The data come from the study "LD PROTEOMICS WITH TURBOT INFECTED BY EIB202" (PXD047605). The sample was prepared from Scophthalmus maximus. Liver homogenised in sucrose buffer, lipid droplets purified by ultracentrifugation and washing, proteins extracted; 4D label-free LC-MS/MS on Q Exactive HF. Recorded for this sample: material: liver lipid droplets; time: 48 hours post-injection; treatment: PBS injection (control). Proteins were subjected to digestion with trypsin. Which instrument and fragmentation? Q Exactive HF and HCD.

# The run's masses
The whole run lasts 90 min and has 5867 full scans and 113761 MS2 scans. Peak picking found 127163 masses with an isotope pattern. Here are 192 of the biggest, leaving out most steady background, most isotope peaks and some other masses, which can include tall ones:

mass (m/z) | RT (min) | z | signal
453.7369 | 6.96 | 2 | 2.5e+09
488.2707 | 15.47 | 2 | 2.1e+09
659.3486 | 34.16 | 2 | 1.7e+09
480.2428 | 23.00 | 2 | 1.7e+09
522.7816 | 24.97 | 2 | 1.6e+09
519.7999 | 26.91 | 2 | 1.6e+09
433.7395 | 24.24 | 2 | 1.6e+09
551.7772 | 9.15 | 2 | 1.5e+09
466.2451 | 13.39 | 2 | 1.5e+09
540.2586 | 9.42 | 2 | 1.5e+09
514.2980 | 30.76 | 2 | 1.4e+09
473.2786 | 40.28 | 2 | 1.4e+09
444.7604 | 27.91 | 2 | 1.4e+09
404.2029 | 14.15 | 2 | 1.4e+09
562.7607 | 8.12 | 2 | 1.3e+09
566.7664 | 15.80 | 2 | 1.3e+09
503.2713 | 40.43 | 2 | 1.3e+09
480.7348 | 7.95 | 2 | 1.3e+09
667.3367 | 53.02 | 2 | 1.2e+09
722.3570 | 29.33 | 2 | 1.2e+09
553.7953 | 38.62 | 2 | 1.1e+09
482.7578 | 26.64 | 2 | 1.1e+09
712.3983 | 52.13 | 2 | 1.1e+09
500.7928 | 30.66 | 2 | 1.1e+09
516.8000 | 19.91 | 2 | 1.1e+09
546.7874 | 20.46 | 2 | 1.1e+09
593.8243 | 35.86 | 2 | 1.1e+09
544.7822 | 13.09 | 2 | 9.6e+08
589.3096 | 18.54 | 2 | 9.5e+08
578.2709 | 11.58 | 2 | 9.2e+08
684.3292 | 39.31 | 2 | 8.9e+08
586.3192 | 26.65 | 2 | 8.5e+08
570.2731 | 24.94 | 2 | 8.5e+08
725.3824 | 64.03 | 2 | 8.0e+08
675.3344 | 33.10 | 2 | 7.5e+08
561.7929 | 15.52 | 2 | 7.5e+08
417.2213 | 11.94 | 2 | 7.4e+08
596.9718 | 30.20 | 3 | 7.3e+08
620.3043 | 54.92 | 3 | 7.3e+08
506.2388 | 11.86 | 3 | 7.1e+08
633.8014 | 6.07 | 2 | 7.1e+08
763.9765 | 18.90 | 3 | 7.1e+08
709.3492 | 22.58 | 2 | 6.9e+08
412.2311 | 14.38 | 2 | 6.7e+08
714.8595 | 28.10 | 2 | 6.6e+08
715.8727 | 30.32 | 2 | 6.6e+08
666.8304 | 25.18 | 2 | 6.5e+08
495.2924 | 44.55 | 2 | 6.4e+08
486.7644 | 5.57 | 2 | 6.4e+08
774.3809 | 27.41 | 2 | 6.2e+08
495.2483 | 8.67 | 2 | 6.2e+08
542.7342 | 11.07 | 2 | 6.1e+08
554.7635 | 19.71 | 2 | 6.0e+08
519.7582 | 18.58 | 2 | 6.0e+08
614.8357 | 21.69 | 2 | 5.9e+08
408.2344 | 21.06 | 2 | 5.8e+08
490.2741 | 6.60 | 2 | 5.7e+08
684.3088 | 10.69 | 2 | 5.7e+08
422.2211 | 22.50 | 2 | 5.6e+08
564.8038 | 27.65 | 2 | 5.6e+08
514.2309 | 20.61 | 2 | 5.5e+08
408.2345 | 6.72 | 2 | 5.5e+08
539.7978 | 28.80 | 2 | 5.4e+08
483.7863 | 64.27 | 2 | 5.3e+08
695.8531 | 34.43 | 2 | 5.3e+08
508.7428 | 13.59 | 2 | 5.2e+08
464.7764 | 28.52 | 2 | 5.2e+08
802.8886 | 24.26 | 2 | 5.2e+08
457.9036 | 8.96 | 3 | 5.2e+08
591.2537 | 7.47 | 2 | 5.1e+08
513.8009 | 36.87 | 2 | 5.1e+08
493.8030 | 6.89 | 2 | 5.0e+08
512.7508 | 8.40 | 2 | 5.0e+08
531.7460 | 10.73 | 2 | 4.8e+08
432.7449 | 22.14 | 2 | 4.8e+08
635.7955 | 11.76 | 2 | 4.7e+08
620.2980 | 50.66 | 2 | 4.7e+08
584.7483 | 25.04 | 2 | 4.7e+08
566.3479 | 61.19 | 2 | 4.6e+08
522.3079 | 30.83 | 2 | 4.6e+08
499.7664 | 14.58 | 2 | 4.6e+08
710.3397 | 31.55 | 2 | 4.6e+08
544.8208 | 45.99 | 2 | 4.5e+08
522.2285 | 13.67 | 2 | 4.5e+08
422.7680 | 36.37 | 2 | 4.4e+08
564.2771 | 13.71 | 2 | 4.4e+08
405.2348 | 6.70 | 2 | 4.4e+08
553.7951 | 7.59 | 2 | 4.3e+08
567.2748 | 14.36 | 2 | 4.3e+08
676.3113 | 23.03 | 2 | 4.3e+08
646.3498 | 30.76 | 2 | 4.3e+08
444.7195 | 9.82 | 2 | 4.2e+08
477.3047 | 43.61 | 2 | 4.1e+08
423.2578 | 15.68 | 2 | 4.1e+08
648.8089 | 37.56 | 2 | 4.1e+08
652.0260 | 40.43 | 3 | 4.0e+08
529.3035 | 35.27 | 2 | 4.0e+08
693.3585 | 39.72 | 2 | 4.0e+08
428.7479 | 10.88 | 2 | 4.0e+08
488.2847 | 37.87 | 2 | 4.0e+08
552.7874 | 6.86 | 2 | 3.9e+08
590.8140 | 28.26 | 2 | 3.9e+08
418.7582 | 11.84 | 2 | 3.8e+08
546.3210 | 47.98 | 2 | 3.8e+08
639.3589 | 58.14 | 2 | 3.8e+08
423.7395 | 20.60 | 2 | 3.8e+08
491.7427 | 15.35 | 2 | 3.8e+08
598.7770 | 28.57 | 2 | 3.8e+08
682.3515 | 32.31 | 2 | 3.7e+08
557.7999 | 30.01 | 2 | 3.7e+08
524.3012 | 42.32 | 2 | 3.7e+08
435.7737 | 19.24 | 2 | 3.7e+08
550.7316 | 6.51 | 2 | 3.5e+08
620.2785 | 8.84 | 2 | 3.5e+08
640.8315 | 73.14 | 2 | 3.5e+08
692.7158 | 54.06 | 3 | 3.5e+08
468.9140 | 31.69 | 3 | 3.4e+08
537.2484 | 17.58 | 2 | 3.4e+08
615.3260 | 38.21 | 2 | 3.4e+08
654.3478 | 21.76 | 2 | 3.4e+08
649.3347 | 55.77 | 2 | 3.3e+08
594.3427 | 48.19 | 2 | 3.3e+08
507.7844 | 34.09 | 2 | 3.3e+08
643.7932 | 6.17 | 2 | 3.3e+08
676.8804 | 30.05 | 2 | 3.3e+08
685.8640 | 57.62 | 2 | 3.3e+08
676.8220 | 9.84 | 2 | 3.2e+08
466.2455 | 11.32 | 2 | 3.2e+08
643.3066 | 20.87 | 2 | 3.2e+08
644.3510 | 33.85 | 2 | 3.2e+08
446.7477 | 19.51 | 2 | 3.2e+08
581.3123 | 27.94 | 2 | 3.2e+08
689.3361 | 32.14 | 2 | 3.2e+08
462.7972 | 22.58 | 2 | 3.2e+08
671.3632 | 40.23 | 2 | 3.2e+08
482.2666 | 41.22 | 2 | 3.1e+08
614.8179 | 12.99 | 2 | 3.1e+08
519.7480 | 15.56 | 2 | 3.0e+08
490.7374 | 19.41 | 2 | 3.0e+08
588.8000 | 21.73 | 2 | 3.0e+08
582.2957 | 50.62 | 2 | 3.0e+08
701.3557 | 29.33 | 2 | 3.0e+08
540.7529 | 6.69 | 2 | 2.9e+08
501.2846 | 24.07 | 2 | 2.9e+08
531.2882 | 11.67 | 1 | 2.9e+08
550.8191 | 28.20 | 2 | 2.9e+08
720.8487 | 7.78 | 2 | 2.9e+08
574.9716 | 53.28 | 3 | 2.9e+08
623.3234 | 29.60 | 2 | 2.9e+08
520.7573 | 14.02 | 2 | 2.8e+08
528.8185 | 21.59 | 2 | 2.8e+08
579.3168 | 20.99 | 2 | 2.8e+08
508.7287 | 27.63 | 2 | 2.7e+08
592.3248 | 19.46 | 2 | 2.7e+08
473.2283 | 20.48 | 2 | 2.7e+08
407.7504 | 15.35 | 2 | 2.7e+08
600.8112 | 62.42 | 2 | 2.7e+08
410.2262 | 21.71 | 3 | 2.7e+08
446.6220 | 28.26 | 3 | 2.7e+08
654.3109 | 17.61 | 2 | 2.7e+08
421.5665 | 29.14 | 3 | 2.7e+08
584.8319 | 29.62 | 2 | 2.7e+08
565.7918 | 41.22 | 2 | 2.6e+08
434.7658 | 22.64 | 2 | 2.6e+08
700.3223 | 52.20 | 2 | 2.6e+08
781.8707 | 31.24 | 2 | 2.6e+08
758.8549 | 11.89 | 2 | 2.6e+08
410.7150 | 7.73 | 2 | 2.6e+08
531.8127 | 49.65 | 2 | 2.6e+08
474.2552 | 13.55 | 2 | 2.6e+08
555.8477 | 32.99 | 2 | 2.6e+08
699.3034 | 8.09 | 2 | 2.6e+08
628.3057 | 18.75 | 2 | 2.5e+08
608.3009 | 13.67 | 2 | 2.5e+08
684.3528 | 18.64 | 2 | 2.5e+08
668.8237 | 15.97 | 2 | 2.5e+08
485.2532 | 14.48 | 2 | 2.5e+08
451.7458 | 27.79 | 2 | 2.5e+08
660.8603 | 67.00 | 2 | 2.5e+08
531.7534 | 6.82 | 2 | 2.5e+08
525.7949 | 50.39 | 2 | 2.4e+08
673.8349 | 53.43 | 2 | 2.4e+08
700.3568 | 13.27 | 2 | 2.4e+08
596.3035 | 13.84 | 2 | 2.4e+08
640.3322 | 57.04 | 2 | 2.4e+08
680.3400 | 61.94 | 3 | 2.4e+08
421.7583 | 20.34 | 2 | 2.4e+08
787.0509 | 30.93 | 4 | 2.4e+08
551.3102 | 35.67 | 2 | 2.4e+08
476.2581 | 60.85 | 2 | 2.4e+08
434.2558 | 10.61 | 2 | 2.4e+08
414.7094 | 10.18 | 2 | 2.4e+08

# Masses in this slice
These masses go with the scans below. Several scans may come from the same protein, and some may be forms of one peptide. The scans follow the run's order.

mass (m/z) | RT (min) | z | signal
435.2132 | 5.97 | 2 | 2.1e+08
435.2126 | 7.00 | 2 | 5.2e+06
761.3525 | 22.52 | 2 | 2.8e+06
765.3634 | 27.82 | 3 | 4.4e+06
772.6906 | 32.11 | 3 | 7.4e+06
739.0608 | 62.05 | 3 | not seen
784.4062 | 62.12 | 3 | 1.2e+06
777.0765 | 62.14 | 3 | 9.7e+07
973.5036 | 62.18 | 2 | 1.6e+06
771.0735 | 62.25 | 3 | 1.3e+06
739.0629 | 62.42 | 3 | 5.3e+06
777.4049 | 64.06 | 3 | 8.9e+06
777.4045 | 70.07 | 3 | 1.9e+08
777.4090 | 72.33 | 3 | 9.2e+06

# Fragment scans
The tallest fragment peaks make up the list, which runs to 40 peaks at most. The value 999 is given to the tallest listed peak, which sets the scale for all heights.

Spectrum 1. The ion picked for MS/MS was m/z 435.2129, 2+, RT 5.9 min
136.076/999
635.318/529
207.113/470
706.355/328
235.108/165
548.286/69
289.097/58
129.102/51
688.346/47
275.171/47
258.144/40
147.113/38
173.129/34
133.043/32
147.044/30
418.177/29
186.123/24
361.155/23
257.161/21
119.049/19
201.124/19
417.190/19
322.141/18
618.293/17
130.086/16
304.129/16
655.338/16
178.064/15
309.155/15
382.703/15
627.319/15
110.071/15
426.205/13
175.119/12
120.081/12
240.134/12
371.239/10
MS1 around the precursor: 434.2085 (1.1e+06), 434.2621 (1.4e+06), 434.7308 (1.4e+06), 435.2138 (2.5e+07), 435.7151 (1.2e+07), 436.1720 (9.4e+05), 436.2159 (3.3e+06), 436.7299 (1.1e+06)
Match: YASIC(+57.02)QK (prob. 0.99)
From: Fructose-bisphosphate aldolase (F2P81_007623, A0A6A4T4X9)
Peak annotations: imm Y = 136.08, y5 = 635.32, a2 = 207.11, y6 = 706.36, b2 = 235.11, y4 = 548.29, int C(+57.02)Q = 289.10, y1-H2O = 129.10, y6-H2O = 688.35, y2 = 275.17, y2-NH3 = 258.14, y1 = 147.11, int SI-CO = 173.13, imm C(cam) = 133.04, y3-NH3 = 418.18, int SIC(+57.02) = 361.16, y2-H2O = 257.16, int SI = 201.12, y3-H2O = 417.19, b3 = 322.14, y5-NH3 = 618.29, y1-NH3 = 130.09, b3-H2O = 304.13, y5-H2O²⁺ = 309.16, precursor-H2O²⁺ = 426.21

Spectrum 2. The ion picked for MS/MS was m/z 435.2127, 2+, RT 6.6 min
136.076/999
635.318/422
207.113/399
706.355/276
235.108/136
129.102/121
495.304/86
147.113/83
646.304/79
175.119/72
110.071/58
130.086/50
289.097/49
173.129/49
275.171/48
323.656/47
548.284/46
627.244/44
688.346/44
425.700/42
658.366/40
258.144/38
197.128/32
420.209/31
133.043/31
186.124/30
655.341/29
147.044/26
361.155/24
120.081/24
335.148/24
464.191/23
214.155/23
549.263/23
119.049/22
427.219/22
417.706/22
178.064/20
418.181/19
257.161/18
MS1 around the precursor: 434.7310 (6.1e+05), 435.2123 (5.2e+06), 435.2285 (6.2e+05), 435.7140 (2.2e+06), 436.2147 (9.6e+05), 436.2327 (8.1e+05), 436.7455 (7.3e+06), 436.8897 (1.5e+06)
Same precursor as scan 1. Shared peaks include scan 1's b2, y1, y2, y4, y5 and y6.
Match: YASIC(+57.02)QK (prob. 0.99)
From: Fructose-bisphosphate aldolase (F2P81_007623, A0A6A4T4X9)
Peak annotations: imm Y = 136.08, y5 = 635.32, a2 = 207.11, y6 = 706.36, b2 = 235.11, y1-H2O = 129.10, y1 = 147.11, y1-NH3 = 130.09, int C(+57.02)Q = 289.10, y2 = 275.17, y4 = 548.28, y6-H2O = 688.35, y2-NH3 = 258.14, imm C(cam) = 133.04, int SIC(+57.02) = 361.16, y2-H2O = 257.16

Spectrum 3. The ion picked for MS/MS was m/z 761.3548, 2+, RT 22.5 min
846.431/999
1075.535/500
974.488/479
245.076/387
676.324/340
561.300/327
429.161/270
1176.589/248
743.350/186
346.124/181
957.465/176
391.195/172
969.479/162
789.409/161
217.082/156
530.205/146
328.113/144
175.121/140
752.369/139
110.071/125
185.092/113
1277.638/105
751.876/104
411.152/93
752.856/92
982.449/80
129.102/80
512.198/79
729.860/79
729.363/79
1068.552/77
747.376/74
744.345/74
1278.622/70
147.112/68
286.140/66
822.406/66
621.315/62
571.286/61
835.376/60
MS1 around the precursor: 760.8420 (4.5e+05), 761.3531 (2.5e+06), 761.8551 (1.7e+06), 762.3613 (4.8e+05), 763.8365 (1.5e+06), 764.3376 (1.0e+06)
Match: DETTTQGLDGLSER (prob. 0.99)
From: Fructose-bisphosphate aldolase (F2P81_007623, A0A6A4T4X9)
Peak annotations: y8 = 846.43, y10 = 1075.54, y9 = 974.49, b2 = 245.08, y6 = 676.32, y5 = 561.30, b4-H2O = 429.16, y11 = 1176.59, b3 = 346.12, y9-NH3 = 957.47, y3 = 391.20, y7 = 789.41, a2 = 217.08, b5-H2O = 530.21, b3-H2O = 328.11, y1 = 175.12, y12 = 1277.64, int GLD = 286.14

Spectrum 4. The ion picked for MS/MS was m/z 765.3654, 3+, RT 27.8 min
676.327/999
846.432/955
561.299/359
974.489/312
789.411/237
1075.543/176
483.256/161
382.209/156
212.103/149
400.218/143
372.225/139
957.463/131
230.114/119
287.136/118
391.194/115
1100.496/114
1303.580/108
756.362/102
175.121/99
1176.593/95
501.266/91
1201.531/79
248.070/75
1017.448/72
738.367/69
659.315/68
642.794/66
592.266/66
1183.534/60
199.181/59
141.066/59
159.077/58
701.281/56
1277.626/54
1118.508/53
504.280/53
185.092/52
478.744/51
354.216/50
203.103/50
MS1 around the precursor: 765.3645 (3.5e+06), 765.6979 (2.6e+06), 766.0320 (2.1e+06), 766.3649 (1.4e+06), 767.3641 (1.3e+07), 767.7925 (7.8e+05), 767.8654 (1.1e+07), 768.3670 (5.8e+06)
Compared with scan 3, this peptide measures about 772.38 Da heavier. Recurring here: scan 3's y5, y6, y7, y8, y9, y10, y11 and y12. Shifted by that mass: that scan's b2 to 1017.45 (b11 here), b3 to 1118.51 (b12 here).
Match: GTAGLTGTNDETTTQGLDGLSER (prob. 0.99)
From: Fructose-bisphosphate aldolase (F2P81_007623, A0A6A4T4X9)
Peak annotations: y6 = 676.33, y8 = 846.43, y5 = 561.30, y9 = 974.49, y7 = 789.41, y10 = 1075.54, b6-H2O = 483.26, b5-H2O = 382.21, b3-H2O = 212.10, b5 = 400.22, a5 = 372.23, y9-NH3 = 957.46, b3 = 230.11, b4 = 287.14, y3 = 391.19, b12-H2O = 1100.50, b14-NH3 = 1303.58, b9-NH3 = 756.36, y1 = 175.12, y11 = 1176.59, b6 = 501.27, b13-H2O = 1201.53, b11 = 1017.45, b2-H2O = 141.07, b2 = 159.08, y12 = 1277.63, b12 = 1118.51, y4 = 504.28, int TT-H2O = 185.09, y9-H2O²⁺ = 478.74, int TT = 203.10

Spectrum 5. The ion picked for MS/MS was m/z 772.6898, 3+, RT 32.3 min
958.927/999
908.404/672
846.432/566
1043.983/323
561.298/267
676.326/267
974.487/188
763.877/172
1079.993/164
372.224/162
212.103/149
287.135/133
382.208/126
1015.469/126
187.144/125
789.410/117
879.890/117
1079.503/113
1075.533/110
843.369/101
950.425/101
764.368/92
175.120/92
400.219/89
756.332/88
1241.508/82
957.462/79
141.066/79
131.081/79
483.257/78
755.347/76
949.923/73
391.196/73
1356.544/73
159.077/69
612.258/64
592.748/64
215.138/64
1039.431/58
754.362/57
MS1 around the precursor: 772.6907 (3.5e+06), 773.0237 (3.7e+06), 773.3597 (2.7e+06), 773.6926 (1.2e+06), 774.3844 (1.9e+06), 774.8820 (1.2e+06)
Compared with scan 4, the neutral mass is about 21.97 Da heavier. Recurring here: scan 4's y1, y3, y5, y6, y7, y8, y9 and y10. Shifted by that mass: that scan's b11 to 1039.43.
Match: GTAGLTGTNDETTTQGLDGLSER + a sodium ion in place of a proton (+21.982 Da) (site open) (prob. 0.90)
From: Fructose-bisphosphate aldolase (F2P81_007623, A0A6A4T4X9)
Peak annotations: y18²⁺ = 958.93, y17²⁺ = 908.40, y8 = 846.43, y20²⁺ = 1043.98, y5 = 561.30, y6 = 676.33, y9 = 974.49, a5 = 372.22, b3-H2O = 212.10, b4 = 287.14, b5-H2O = 382.21, y19²⁺ = 1015.47, int LT-CO = 187.14, y7 = 789.41, y16²⁺ = 879.89, y21²⁺ = 1079.50, y10 = 1075.53, y18-NH3²⁺ = 950.43, y1 = 175.12, b5 = 400.22, b13 = 1241.51, y9-NH3 = 957.46, b2-H2O = 141.07, a2 = 131.08, b6-H2O = 483.26, y18-H2O²⁺ = 949.92, y3 = 391.20, b2 = 159.08, int LT = 215.14, b11 = 1039.43

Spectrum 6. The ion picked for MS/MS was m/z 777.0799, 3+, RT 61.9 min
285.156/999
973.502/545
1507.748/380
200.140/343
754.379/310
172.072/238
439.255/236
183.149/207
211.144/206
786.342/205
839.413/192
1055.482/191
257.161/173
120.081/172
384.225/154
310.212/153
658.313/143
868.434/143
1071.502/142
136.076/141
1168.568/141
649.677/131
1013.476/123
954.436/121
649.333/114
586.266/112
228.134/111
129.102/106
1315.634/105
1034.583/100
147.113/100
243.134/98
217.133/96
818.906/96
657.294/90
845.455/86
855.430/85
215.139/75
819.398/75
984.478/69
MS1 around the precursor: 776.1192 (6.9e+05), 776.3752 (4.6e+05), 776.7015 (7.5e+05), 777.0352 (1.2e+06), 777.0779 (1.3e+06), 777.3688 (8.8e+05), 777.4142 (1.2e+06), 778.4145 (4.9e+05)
Match: NGLVPIVEPEILTDGNHDLQR (prob. 0.99)
From: Fructose-bisphosphate aldolase (F2P81_007623, A0A6A4T4X9)
Peak annotations: b3 = 285.16, y17²⁺ = 973.50, y13 = 1507.75, y13²⁺ = 754.38, b2 = 172.07, int PIVE = 439.26, int PI-CO = 183.15, int PI = 211.14, y7 = 839.41, y9 = 1055.48, a3 = 257.16, b4 = 384.23, int LVP = 310.21, y15²⁺ = 868.43, y10 = 1168.57, y8 = 954.44, int EI = 243.13, y14²⁺ = 818.91, int LT = 215.14
Probably co-isolated: NLPGGM(+15.99)QVAEPFSEEAM(+15.99)LFTK [z=3] - y1 = 147.11, b2 = 228.13, b6 = 586.27, y7 = 855.43, b10 = 1013.48, y9 = 1071.50

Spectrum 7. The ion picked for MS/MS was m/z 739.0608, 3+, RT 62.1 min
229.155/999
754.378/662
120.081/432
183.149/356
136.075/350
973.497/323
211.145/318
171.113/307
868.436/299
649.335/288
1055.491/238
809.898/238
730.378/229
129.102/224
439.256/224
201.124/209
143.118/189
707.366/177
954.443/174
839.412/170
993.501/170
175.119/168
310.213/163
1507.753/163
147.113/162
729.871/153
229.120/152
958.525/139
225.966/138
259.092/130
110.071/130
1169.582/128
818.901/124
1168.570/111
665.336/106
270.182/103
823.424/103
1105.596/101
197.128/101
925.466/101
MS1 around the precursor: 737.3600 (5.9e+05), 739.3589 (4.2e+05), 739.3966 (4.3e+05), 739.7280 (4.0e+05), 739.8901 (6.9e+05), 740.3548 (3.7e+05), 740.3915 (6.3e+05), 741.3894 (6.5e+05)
Against scan 6, the neutral mass is about 114.06 Da lighter. Shared peaks include that scan's y8, y9, y10, y13, y13²⁺, y14²⁺, y15²⁺ and y17²⁺.
Match: GLVPIVEPEILTDGNHDLQR (prob. 0.99)
From: Fructose-bisphosphate aldolase (F2P81_007623, A0A6A4T4X9)
Peak annotations: y13²⁺ = 754.38, y17²⁺ = 973.50, b2 = 171.11, y15²⁺ = 868.44, y17³⁺ = 649.34, y9 = 1055.49, y14-H2O²⁺ = 809.90, int PIVE = 439.26, a2 = 143.12, y8 = 954.44, y7 = 839.41, y1 = 175.12, int LVP = 310.21, y13 = 1507.75, imm H = 110.07, y10 isotope = 1169.58, y14²⁺ = 818.90, y10 = 1168.57, b3 = 270.18

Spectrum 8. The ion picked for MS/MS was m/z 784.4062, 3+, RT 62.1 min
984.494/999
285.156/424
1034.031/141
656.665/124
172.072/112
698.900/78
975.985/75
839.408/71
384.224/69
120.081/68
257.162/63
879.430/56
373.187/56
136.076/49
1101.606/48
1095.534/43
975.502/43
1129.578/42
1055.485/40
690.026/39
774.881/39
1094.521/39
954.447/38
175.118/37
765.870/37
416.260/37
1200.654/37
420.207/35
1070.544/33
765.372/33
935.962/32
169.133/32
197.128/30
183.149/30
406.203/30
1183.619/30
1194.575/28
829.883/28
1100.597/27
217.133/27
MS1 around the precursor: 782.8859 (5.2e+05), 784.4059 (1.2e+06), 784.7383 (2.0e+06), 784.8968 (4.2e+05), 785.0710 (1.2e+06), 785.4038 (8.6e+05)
Relative to scan 6, this peptide measures about 21.98 Da heavier. The peaks in common include scan 6's b2, b3, b4, y7, y8 and y9. Moved by the same mass, divided by the ion's charge: that scan's y13²⁺ to 765.37, y14²⁺ to 829.88, y15²⁺ to 879.43, y17²⁺ to 984.49.
Match: NGLVPIVEPEILTDGNHDLQR with a sodium ion in place of a proton (+21.982 Da) (unlocalised) (prob. 0.90)
From: Fructose-bisphosphate aldolase (F2P81_007623, A0A6A4T4X9)
Peak annotations: y17²⁺ = 984.49, b3 = 285.16, y18²⁺ = 1034.03, b2 = 172.07, y17-NH3²⁺ = 975.99, y7 = 839.41, b4 = 384.22, a3 = 257.16, y15²⁺ = 879.43, y17-H2O²⁺ = 975.50, y9 = 1055.49, y8 = 954.45, y1 = 175.12, y13²⁺ isotope = 765.87, y3 = 416.26, y7²⁺ = 420.21, b10 = 1070.54, y13²⁺ = 765.37, y16²⁺ = 935.96, int VP-CO = 169.13, int VP = 197.13, b11 = 1183.62, y14²⁺ = 829.88

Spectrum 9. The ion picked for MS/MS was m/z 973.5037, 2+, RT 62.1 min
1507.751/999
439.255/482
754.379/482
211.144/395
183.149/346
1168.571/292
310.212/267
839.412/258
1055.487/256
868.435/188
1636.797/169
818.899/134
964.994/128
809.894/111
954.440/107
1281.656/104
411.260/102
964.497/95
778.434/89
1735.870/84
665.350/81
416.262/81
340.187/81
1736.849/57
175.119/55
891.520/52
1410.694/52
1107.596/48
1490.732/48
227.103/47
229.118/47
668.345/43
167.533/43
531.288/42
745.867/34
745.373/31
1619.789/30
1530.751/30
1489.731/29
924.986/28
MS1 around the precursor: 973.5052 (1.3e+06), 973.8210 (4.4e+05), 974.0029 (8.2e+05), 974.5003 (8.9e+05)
Relative to scan 7, the neutral mass is about 269.17 Da lighter. The peaks in common include that scan's y7, y8, y9, y10, y13, y13²⁺, y14²⁺ and y15²⁺.
Match: PIVEPEILTDGNHDLQR (prob. 0.99)
From: Fructose-bisphosphate aldolase (F2P81_007623, A0A6A4T4X9)
Peak annotations: y13 = 1507.75, b4 = 439.26, y13²⁺ = 754.38, b2 = 211.14, a2 = 183.15, y10 = 1168.57, b3 = 310.21, y7 = 839.41, y9 = 1055.49, y15²⁺ = 868.44, y14 = 1636.80, y14²⁺ = 818.90, precursor-NH3²⁺ = 964.99, y14-H2O²⁺ = 809.89, y8 = 954.44, y11 = 1281.66, a4 = 411.26, precursor-H2O²⁺ = 964.50, b7 = 778.43, y15 = 1735.87, b6 = 665.35, y3 = 416.26, int PEI = 340.19, y1 = 175.12, b8 = 891.52, y12 = 1410.69, b10 = 1107.60, y13-NH3 = 1490.73, int EP = 227.10, int VE = 229.12, y5 = 668.35, y4 = 531.29, y13-NH3²⁺ = 745.87, y13-H2O²⁺ = 745.37, b14 = 1530.75, y13-H2O = 1489.73

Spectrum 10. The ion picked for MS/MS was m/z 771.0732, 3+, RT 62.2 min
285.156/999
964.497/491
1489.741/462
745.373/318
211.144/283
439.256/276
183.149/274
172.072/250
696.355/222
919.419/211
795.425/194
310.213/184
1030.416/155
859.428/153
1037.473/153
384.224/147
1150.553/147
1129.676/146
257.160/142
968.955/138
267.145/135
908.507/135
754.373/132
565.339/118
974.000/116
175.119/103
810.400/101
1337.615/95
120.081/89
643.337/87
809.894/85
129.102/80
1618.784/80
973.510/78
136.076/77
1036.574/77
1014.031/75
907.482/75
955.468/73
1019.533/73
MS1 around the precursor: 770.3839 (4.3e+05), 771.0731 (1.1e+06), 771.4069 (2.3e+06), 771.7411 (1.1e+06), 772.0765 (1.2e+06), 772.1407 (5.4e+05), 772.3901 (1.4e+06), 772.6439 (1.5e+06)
Match: NGLVPIVEPEILT(-18.01)DGNHDLQR (prob. 0.20); or NGLVPIVEPEILTD(-18.01)GNHDLQR (prob. 0.10); or NGLVPIVEPEILTDGNHD(-18.01)LQR (prob. 0.10)
The doubt is over which residue is modified.
From: Fructose-bisphosphate aldolase (F2P81_007623, A0A6A4T4X9), if the peptide is right
Peak annotations (first sequence): b3 = 285.16, y17²⁺ = 964.50, y13 = 1489.74, y13²⁺ = 745.37, int PI = 211.14, int PIVE = 439.26, int PI-CO = 183.15, b2 = 172.07, int LVP = 310.21, y15²⁺ = 859.43, y9 = 1037.47, b4 = 384.22, y10 = 1150.55, a3 = 257.16, b3-H2O = 267.15, y1 = 175.12, y14²⁺ isotope = 810.40, y14²⁺ = 809.89, y14 = 1618.78, y18²⁺ = 1014.03

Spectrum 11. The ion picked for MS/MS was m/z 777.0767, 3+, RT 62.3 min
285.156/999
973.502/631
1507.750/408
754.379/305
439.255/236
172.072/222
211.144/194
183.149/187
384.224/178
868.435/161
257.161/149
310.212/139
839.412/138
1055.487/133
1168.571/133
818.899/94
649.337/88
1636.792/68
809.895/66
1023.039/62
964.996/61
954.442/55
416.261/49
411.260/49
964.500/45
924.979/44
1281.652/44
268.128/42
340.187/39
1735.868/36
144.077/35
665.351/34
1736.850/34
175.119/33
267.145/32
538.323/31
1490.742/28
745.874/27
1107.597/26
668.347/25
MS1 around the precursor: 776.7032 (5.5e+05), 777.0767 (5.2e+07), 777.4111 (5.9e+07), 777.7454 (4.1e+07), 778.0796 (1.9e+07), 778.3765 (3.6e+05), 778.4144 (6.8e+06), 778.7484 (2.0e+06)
The same precursor as scan 6 and at about the same time. Recurring here: scan 6's y8, y9, y10, y13, y13²⁺, y14²⁺, y15²⁺ and y17²⁺.
Match: NGLVPIVEPEILTDGNHDLQR (prob. 0.99)
From: Fructose-bisphosphate aldolase (F2P81_007623, A0A6A4T4X9)
Peak annotations: b3 = 285.16, y17²⁺ = 973.50, y13 = 1507.75, y13²⁺ = 754.38, int PIVE = 439.26, b2 = 172.07, int PI = 211.14, int PI-CO = 183.15, b4 = 384.22, y15²⁺ = 868.44, a3 = 257.16, int LVP = 310.21, y7 = 839.41, y9 = 1055.49, y10 = 1168.57, y14²⁺ = 818.90, y14 = 1636.79, y14-H2O²⁺ = 809.90, y18²⁺ = 1023.04, y17-NH3²⁺ = 965.00, y8 = 954.44, y3 = 416.26, y17-H2O²⁺ = 964.50, y16²⁺ = 924.98, y11 = 1281.65, b3-NH3 = 268.13, int PEI = 340.19, y15 = 1735.87, a2 = 144.08, int PIVEPE = 665.35, y1 = 175.12, b3-H2O = 267.15, y5 = 668.35

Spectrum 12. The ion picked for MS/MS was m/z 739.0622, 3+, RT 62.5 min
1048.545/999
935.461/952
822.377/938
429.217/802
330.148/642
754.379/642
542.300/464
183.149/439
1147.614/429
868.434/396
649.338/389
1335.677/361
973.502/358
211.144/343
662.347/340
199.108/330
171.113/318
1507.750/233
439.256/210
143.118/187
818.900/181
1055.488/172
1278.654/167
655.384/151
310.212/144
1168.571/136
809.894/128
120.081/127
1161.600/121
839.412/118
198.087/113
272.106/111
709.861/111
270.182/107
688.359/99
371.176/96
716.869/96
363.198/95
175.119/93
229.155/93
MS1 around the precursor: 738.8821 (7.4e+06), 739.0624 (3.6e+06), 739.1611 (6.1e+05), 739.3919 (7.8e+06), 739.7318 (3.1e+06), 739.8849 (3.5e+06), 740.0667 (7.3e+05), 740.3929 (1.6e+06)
Same precursor as scan 7 and at about the same time. The peaks in common include scan 7's y9, y10, y13, y13²⁺, y14²⁺, y15²⁺, y17²⁺ and y17³⁺.
Match: GLVPIVEPEILTDGNHDLQR (prob. 0.90)
From: Fructose-bisphosphate aldolase (F2P81_007623, A0A6A4T4X9)
Peak annotations: y13²⁺ = 754.38, y15²⁺ = 868.43, y17³⁺ = 649.34, y17²⁺ = 973.50, b2 = 171.11, y13 = 1507.75, int PIVE = 439.26, a2 = 143.12, y14²⁺ = 818.90, y9 = 1055.49, int LVP = 310.21, y10 = 1168.57, y14-H2O²⁺ = 809.89, y7 = 839.41, b3 = 270.18, y1 = 175.12

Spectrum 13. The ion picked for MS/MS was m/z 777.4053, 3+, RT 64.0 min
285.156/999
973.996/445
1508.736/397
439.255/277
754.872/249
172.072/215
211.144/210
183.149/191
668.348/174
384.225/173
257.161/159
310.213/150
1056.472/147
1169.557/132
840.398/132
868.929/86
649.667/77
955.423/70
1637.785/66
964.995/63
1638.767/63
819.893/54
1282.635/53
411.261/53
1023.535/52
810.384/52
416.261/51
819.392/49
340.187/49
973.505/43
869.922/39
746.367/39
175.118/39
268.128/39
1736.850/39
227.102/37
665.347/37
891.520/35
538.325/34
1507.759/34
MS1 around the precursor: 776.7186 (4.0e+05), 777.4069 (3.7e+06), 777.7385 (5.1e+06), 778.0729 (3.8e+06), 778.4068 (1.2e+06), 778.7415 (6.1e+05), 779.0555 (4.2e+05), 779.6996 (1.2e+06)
Compared with scan 6, the neutral mass is about 0.98 Da heavier. Recurring here: scan 6's b2, b3 and b4. Moved by the same mass: scan 6's y7 to 840.40, y8 to 955.42, y9 to 1056.47, y10 to 1169.56, y13 to 1508.74.
Match: NGLVPIVEPEILTDGN(+0.98)HDLQR (prob. 0.98)
From: Fructose-bisphosphate aldolase (F2P81_007623, A0A6A4T4X9)
Peak annotations: b3 = 285.16, y17²⁺ = 974.00, y13 = 1508.74, int PIVE = 439.26, y13²⁺ = 754.87, b2 = 172.07, int PI = 211.14, int PI-CO = 183.15, y5 = 668.35, b4 = 384.23, a3 = 257.16, int LVP = 310.21, y9 = 1056.47, y10 = 1169.56, y7 = 840.40, y15²⁺ = 868.93, y8 = 955.42, y14 = 1637.79, y17-H2O²⁺ = 965.00, y14²⁺ isotope = 819.89, y11 = 1282.64, y18²⁺ = 1023.54, y14-H2O²⁺ = 810.38, y3 = 416.26, y14²⁺ = 819.39, int PEI = 340.19, y1 = 175.12, b3-NH3 = 268.13, y15 = 1736.85, int EP = 227.10, int PIVEPE = 665.35

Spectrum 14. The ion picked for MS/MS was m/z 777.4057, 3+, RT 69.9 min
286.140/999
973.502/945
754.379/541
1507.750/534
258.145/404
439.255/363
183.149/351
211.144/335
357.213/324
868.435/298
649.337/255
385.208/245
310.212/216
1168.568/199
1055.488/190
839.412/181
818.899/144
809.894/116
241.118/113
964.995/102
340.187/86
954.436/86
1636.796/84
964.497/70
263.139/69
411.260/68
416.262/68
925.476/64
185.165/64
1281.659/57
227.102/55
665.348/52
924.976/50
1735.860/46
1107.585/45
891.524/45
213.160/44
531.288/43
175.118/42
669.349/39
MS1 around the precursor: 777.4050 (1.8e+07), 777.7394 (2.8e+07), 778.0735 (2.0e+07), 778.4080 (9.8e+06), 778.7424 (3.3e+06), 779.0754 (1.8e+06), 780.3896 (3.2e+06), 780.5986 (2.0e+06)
Against scan 6, this peptide measures about 0.98 Da heavier. Recurring here: that scan's y8, y9, y10, y13, y13²⁺, y14²⁺, y15²⁺ and y17²⁺. Moved by the same mass: scan 6's b3 to 286.14, b4 to 385.21.
Match: N(+0.98)GLVPIVEPEILTDGNHDLQR (prob. 0.90)
From: Fructose-bisphosphate aldolase (F2P81_007623, A0A6A4T4X9)
Peak annotations: b3 = 286.14, y17²⁺ = 973.50, y13²⁺ = 754.38, y13 = 1507.75, a3 = 258.15, int PIVE = 439.26, int PI-CO = 183.15, int PI = 211.14, a4 = 357.21, y15²⁺ = 868.44, b4 = 385.21, int LVP = 310.21, y10 = 1168.57, y9 = 1055.49, y7 = 839.41, y14²⁺ = 818.90, y14-H2O²⁺ = 809.89, y17-NH3²⁺ = 965.00, int PEI = 340.19, y8 = 954.44, y14 = 1636.80, y17-H2O²⁺ = 964.50, y3 = 416.26, y16²⁺ isotope = 925.48, int LV-CO = 185.17, y11 = 1281.66, int EP = 227.10, int PIVEPE = 665.35, y16²⁺ = 924.98, y15 = 1735.86, int LV = 213.16, y4 = 531.29, y1 = 175.12, int PEILTD = 669.35

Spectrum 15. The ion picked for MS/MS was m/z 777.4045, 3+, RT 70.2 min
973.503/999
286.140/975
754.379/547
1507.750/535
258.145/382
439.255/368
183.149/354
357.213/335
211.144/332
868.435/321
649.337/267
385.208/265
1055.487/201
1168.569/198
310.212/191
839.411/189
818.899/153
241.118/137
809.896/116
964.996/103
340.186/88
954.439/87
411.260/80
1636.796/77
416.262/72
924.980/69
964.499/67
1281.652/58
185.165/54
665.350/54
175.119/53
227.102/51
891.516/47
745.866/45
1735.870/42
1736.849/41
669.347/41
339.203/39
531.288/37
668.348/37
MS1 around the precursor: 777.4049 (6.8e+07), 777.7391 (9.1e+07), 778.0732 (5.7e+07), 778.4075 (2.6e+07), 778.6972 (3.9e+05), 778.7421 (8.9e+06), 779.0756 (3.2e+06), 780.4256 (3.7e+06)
The same precursor as scan 13, but 6 min later. A modification may sit on another residue here, which would move the fragments between the two sites. The peaks in common include scan 13's y1, y3 and y5.
Match: N(+0.98)GLVPIVEPEILTDGNHDLQR (prob. 0.90)
From: Fructose-bisphosphate aldolase (F2P81_007623, A0A6A4T4X9)
Peak annotations: y17²⁺ = 973.50, b3 = 286.14, y13²⁺ = 754.38, y13 = 1507.75, a3 = 258.15, int PIVE = 439.26, int PI-CO = 183.15, a4 = 357.21, int PI = 211.14, y15²⁺ = 868.44, b4 = 385.21, y9 = 1055.49, y10 = 1168.57, int LVP = 310.21, y7 = 839.41, y14²⁺ = 818.90, y14-H2O²⁺ = 809.90, y17-NH3²⁺ = 965.00, int PEI = 340.19, y8 = 954.44, y14 = 1636.80, y3 = 416.26, y16²⁺ = 924.98, y17-H2O²⁺ = 964.50, y11 = 1281.65, int PIVEPE = 665.35, y1 = 175.12, int EP = 227.10, y13-NH3²⁺ = 745.87, y15 = 1735.87, int PEILTD = 669.35, y4 = 531.29, y5 = 668.35

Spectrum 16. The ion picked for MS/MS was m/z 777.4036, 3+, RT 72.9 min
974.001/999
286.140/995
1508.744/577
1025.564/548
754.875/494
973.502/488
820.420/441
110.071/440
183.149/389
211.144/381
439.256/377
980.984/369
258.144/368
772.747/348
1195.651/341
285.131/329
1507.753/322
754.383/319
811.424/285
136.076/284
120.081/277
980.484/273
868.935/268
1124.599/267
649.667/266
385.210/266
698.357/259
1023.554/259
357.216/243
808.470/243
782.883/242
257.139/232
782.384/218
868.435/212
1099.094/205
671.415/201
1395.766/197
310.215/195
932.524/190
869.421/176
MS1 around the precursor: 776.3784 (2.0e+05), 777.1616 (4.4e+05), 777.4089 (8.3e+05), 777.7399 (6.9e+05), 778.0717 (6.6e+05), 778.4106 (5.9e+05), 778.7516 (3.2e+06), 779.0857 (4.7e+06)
Match: unidentified

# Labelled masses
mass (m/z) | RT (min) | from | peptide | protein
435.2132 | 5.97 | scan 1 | YASIC(+57.02)QK | Fructose-bisphosphate aldolase (A0A6A4T4X9)
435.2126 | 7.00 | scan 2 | YASIC(+57.02)QK | Fructose-bisphosphate aldolase (A0A6A4T4X9)
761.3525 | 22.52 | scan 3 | DETTTQGLDGLSER | Fructose-bisphosphate aldolase (A0A6A4T4X9)
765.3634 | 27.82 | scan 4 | GTAGLTGTNDETTTQGLDGLSER | Fructose-bisphosphate aldolase (A0A6A4T4X9)
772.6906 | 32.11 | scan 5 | GTAGLTGTNDETTTQGLDGLSER with a sodium ion in place of a proton (+21.982 Da) (unlocalised) | Fructose-bisphosphate aldolase (A0A6A4T4X9)
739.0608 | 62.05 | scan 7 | GLVPIVEPEILTDGNHDLQR | Fructose-bisphosphate aldolase (A0A6A4T4X9)
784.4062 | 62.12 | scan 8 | NGLVPIVEPEILTDGNHDLQR + a sodium ion in place of a proton (+21.982 Da) (site open) | Fructose-bisphosphate aldolase (A0A6A4T4X9)
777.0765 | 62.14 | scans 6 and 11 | NGLVPIVEPEILTDGNHDLQR | Fructose-bisphosphate aldolase (A0A6A4T4X9)
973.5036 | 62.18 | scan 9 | PIVEPEILTDGNHDLQR | Fructose-bisphosphate aldolase (A0A6A4T4X9)
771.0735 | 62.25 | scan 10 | NGLVPIVEPEILT(-18.01)DGNHDLQR (only a guess) | Fructose-bisphosphate aldolase (A0A6A4T4X9), if the peptide is right
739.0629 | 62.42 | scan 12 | GLVPIVEPEILTDGNHDLQR | Fructose-bisphosphate aldolase (A0A6A4T4X9)
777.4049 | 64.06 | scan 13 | NGLVPIVEPEILTDGN(+0.98)HDLQR | Fructose-bisphosphate aldolase (A0A6A4T4X9)
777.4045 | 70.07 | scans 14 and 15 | N(+0.98)GLVPIVEPEILTDGNHDLQR | Fructose-bisphosphate aldolase (A0A6A4T4X9)
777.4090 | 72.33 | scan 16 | unlabelled | -

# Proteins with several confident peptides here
- Scans 1, 2, 3, 4, 5, 6, 7, 8, 9, 11, 12, 13, 14 and 15: 6 peptides of Fructose-bisphosphate aldolase (F2P81_007623, A0A6A4T4X9). These scans cover residues 136-158 and 198-225 of its 388 residues. Scan 10 may belong here too.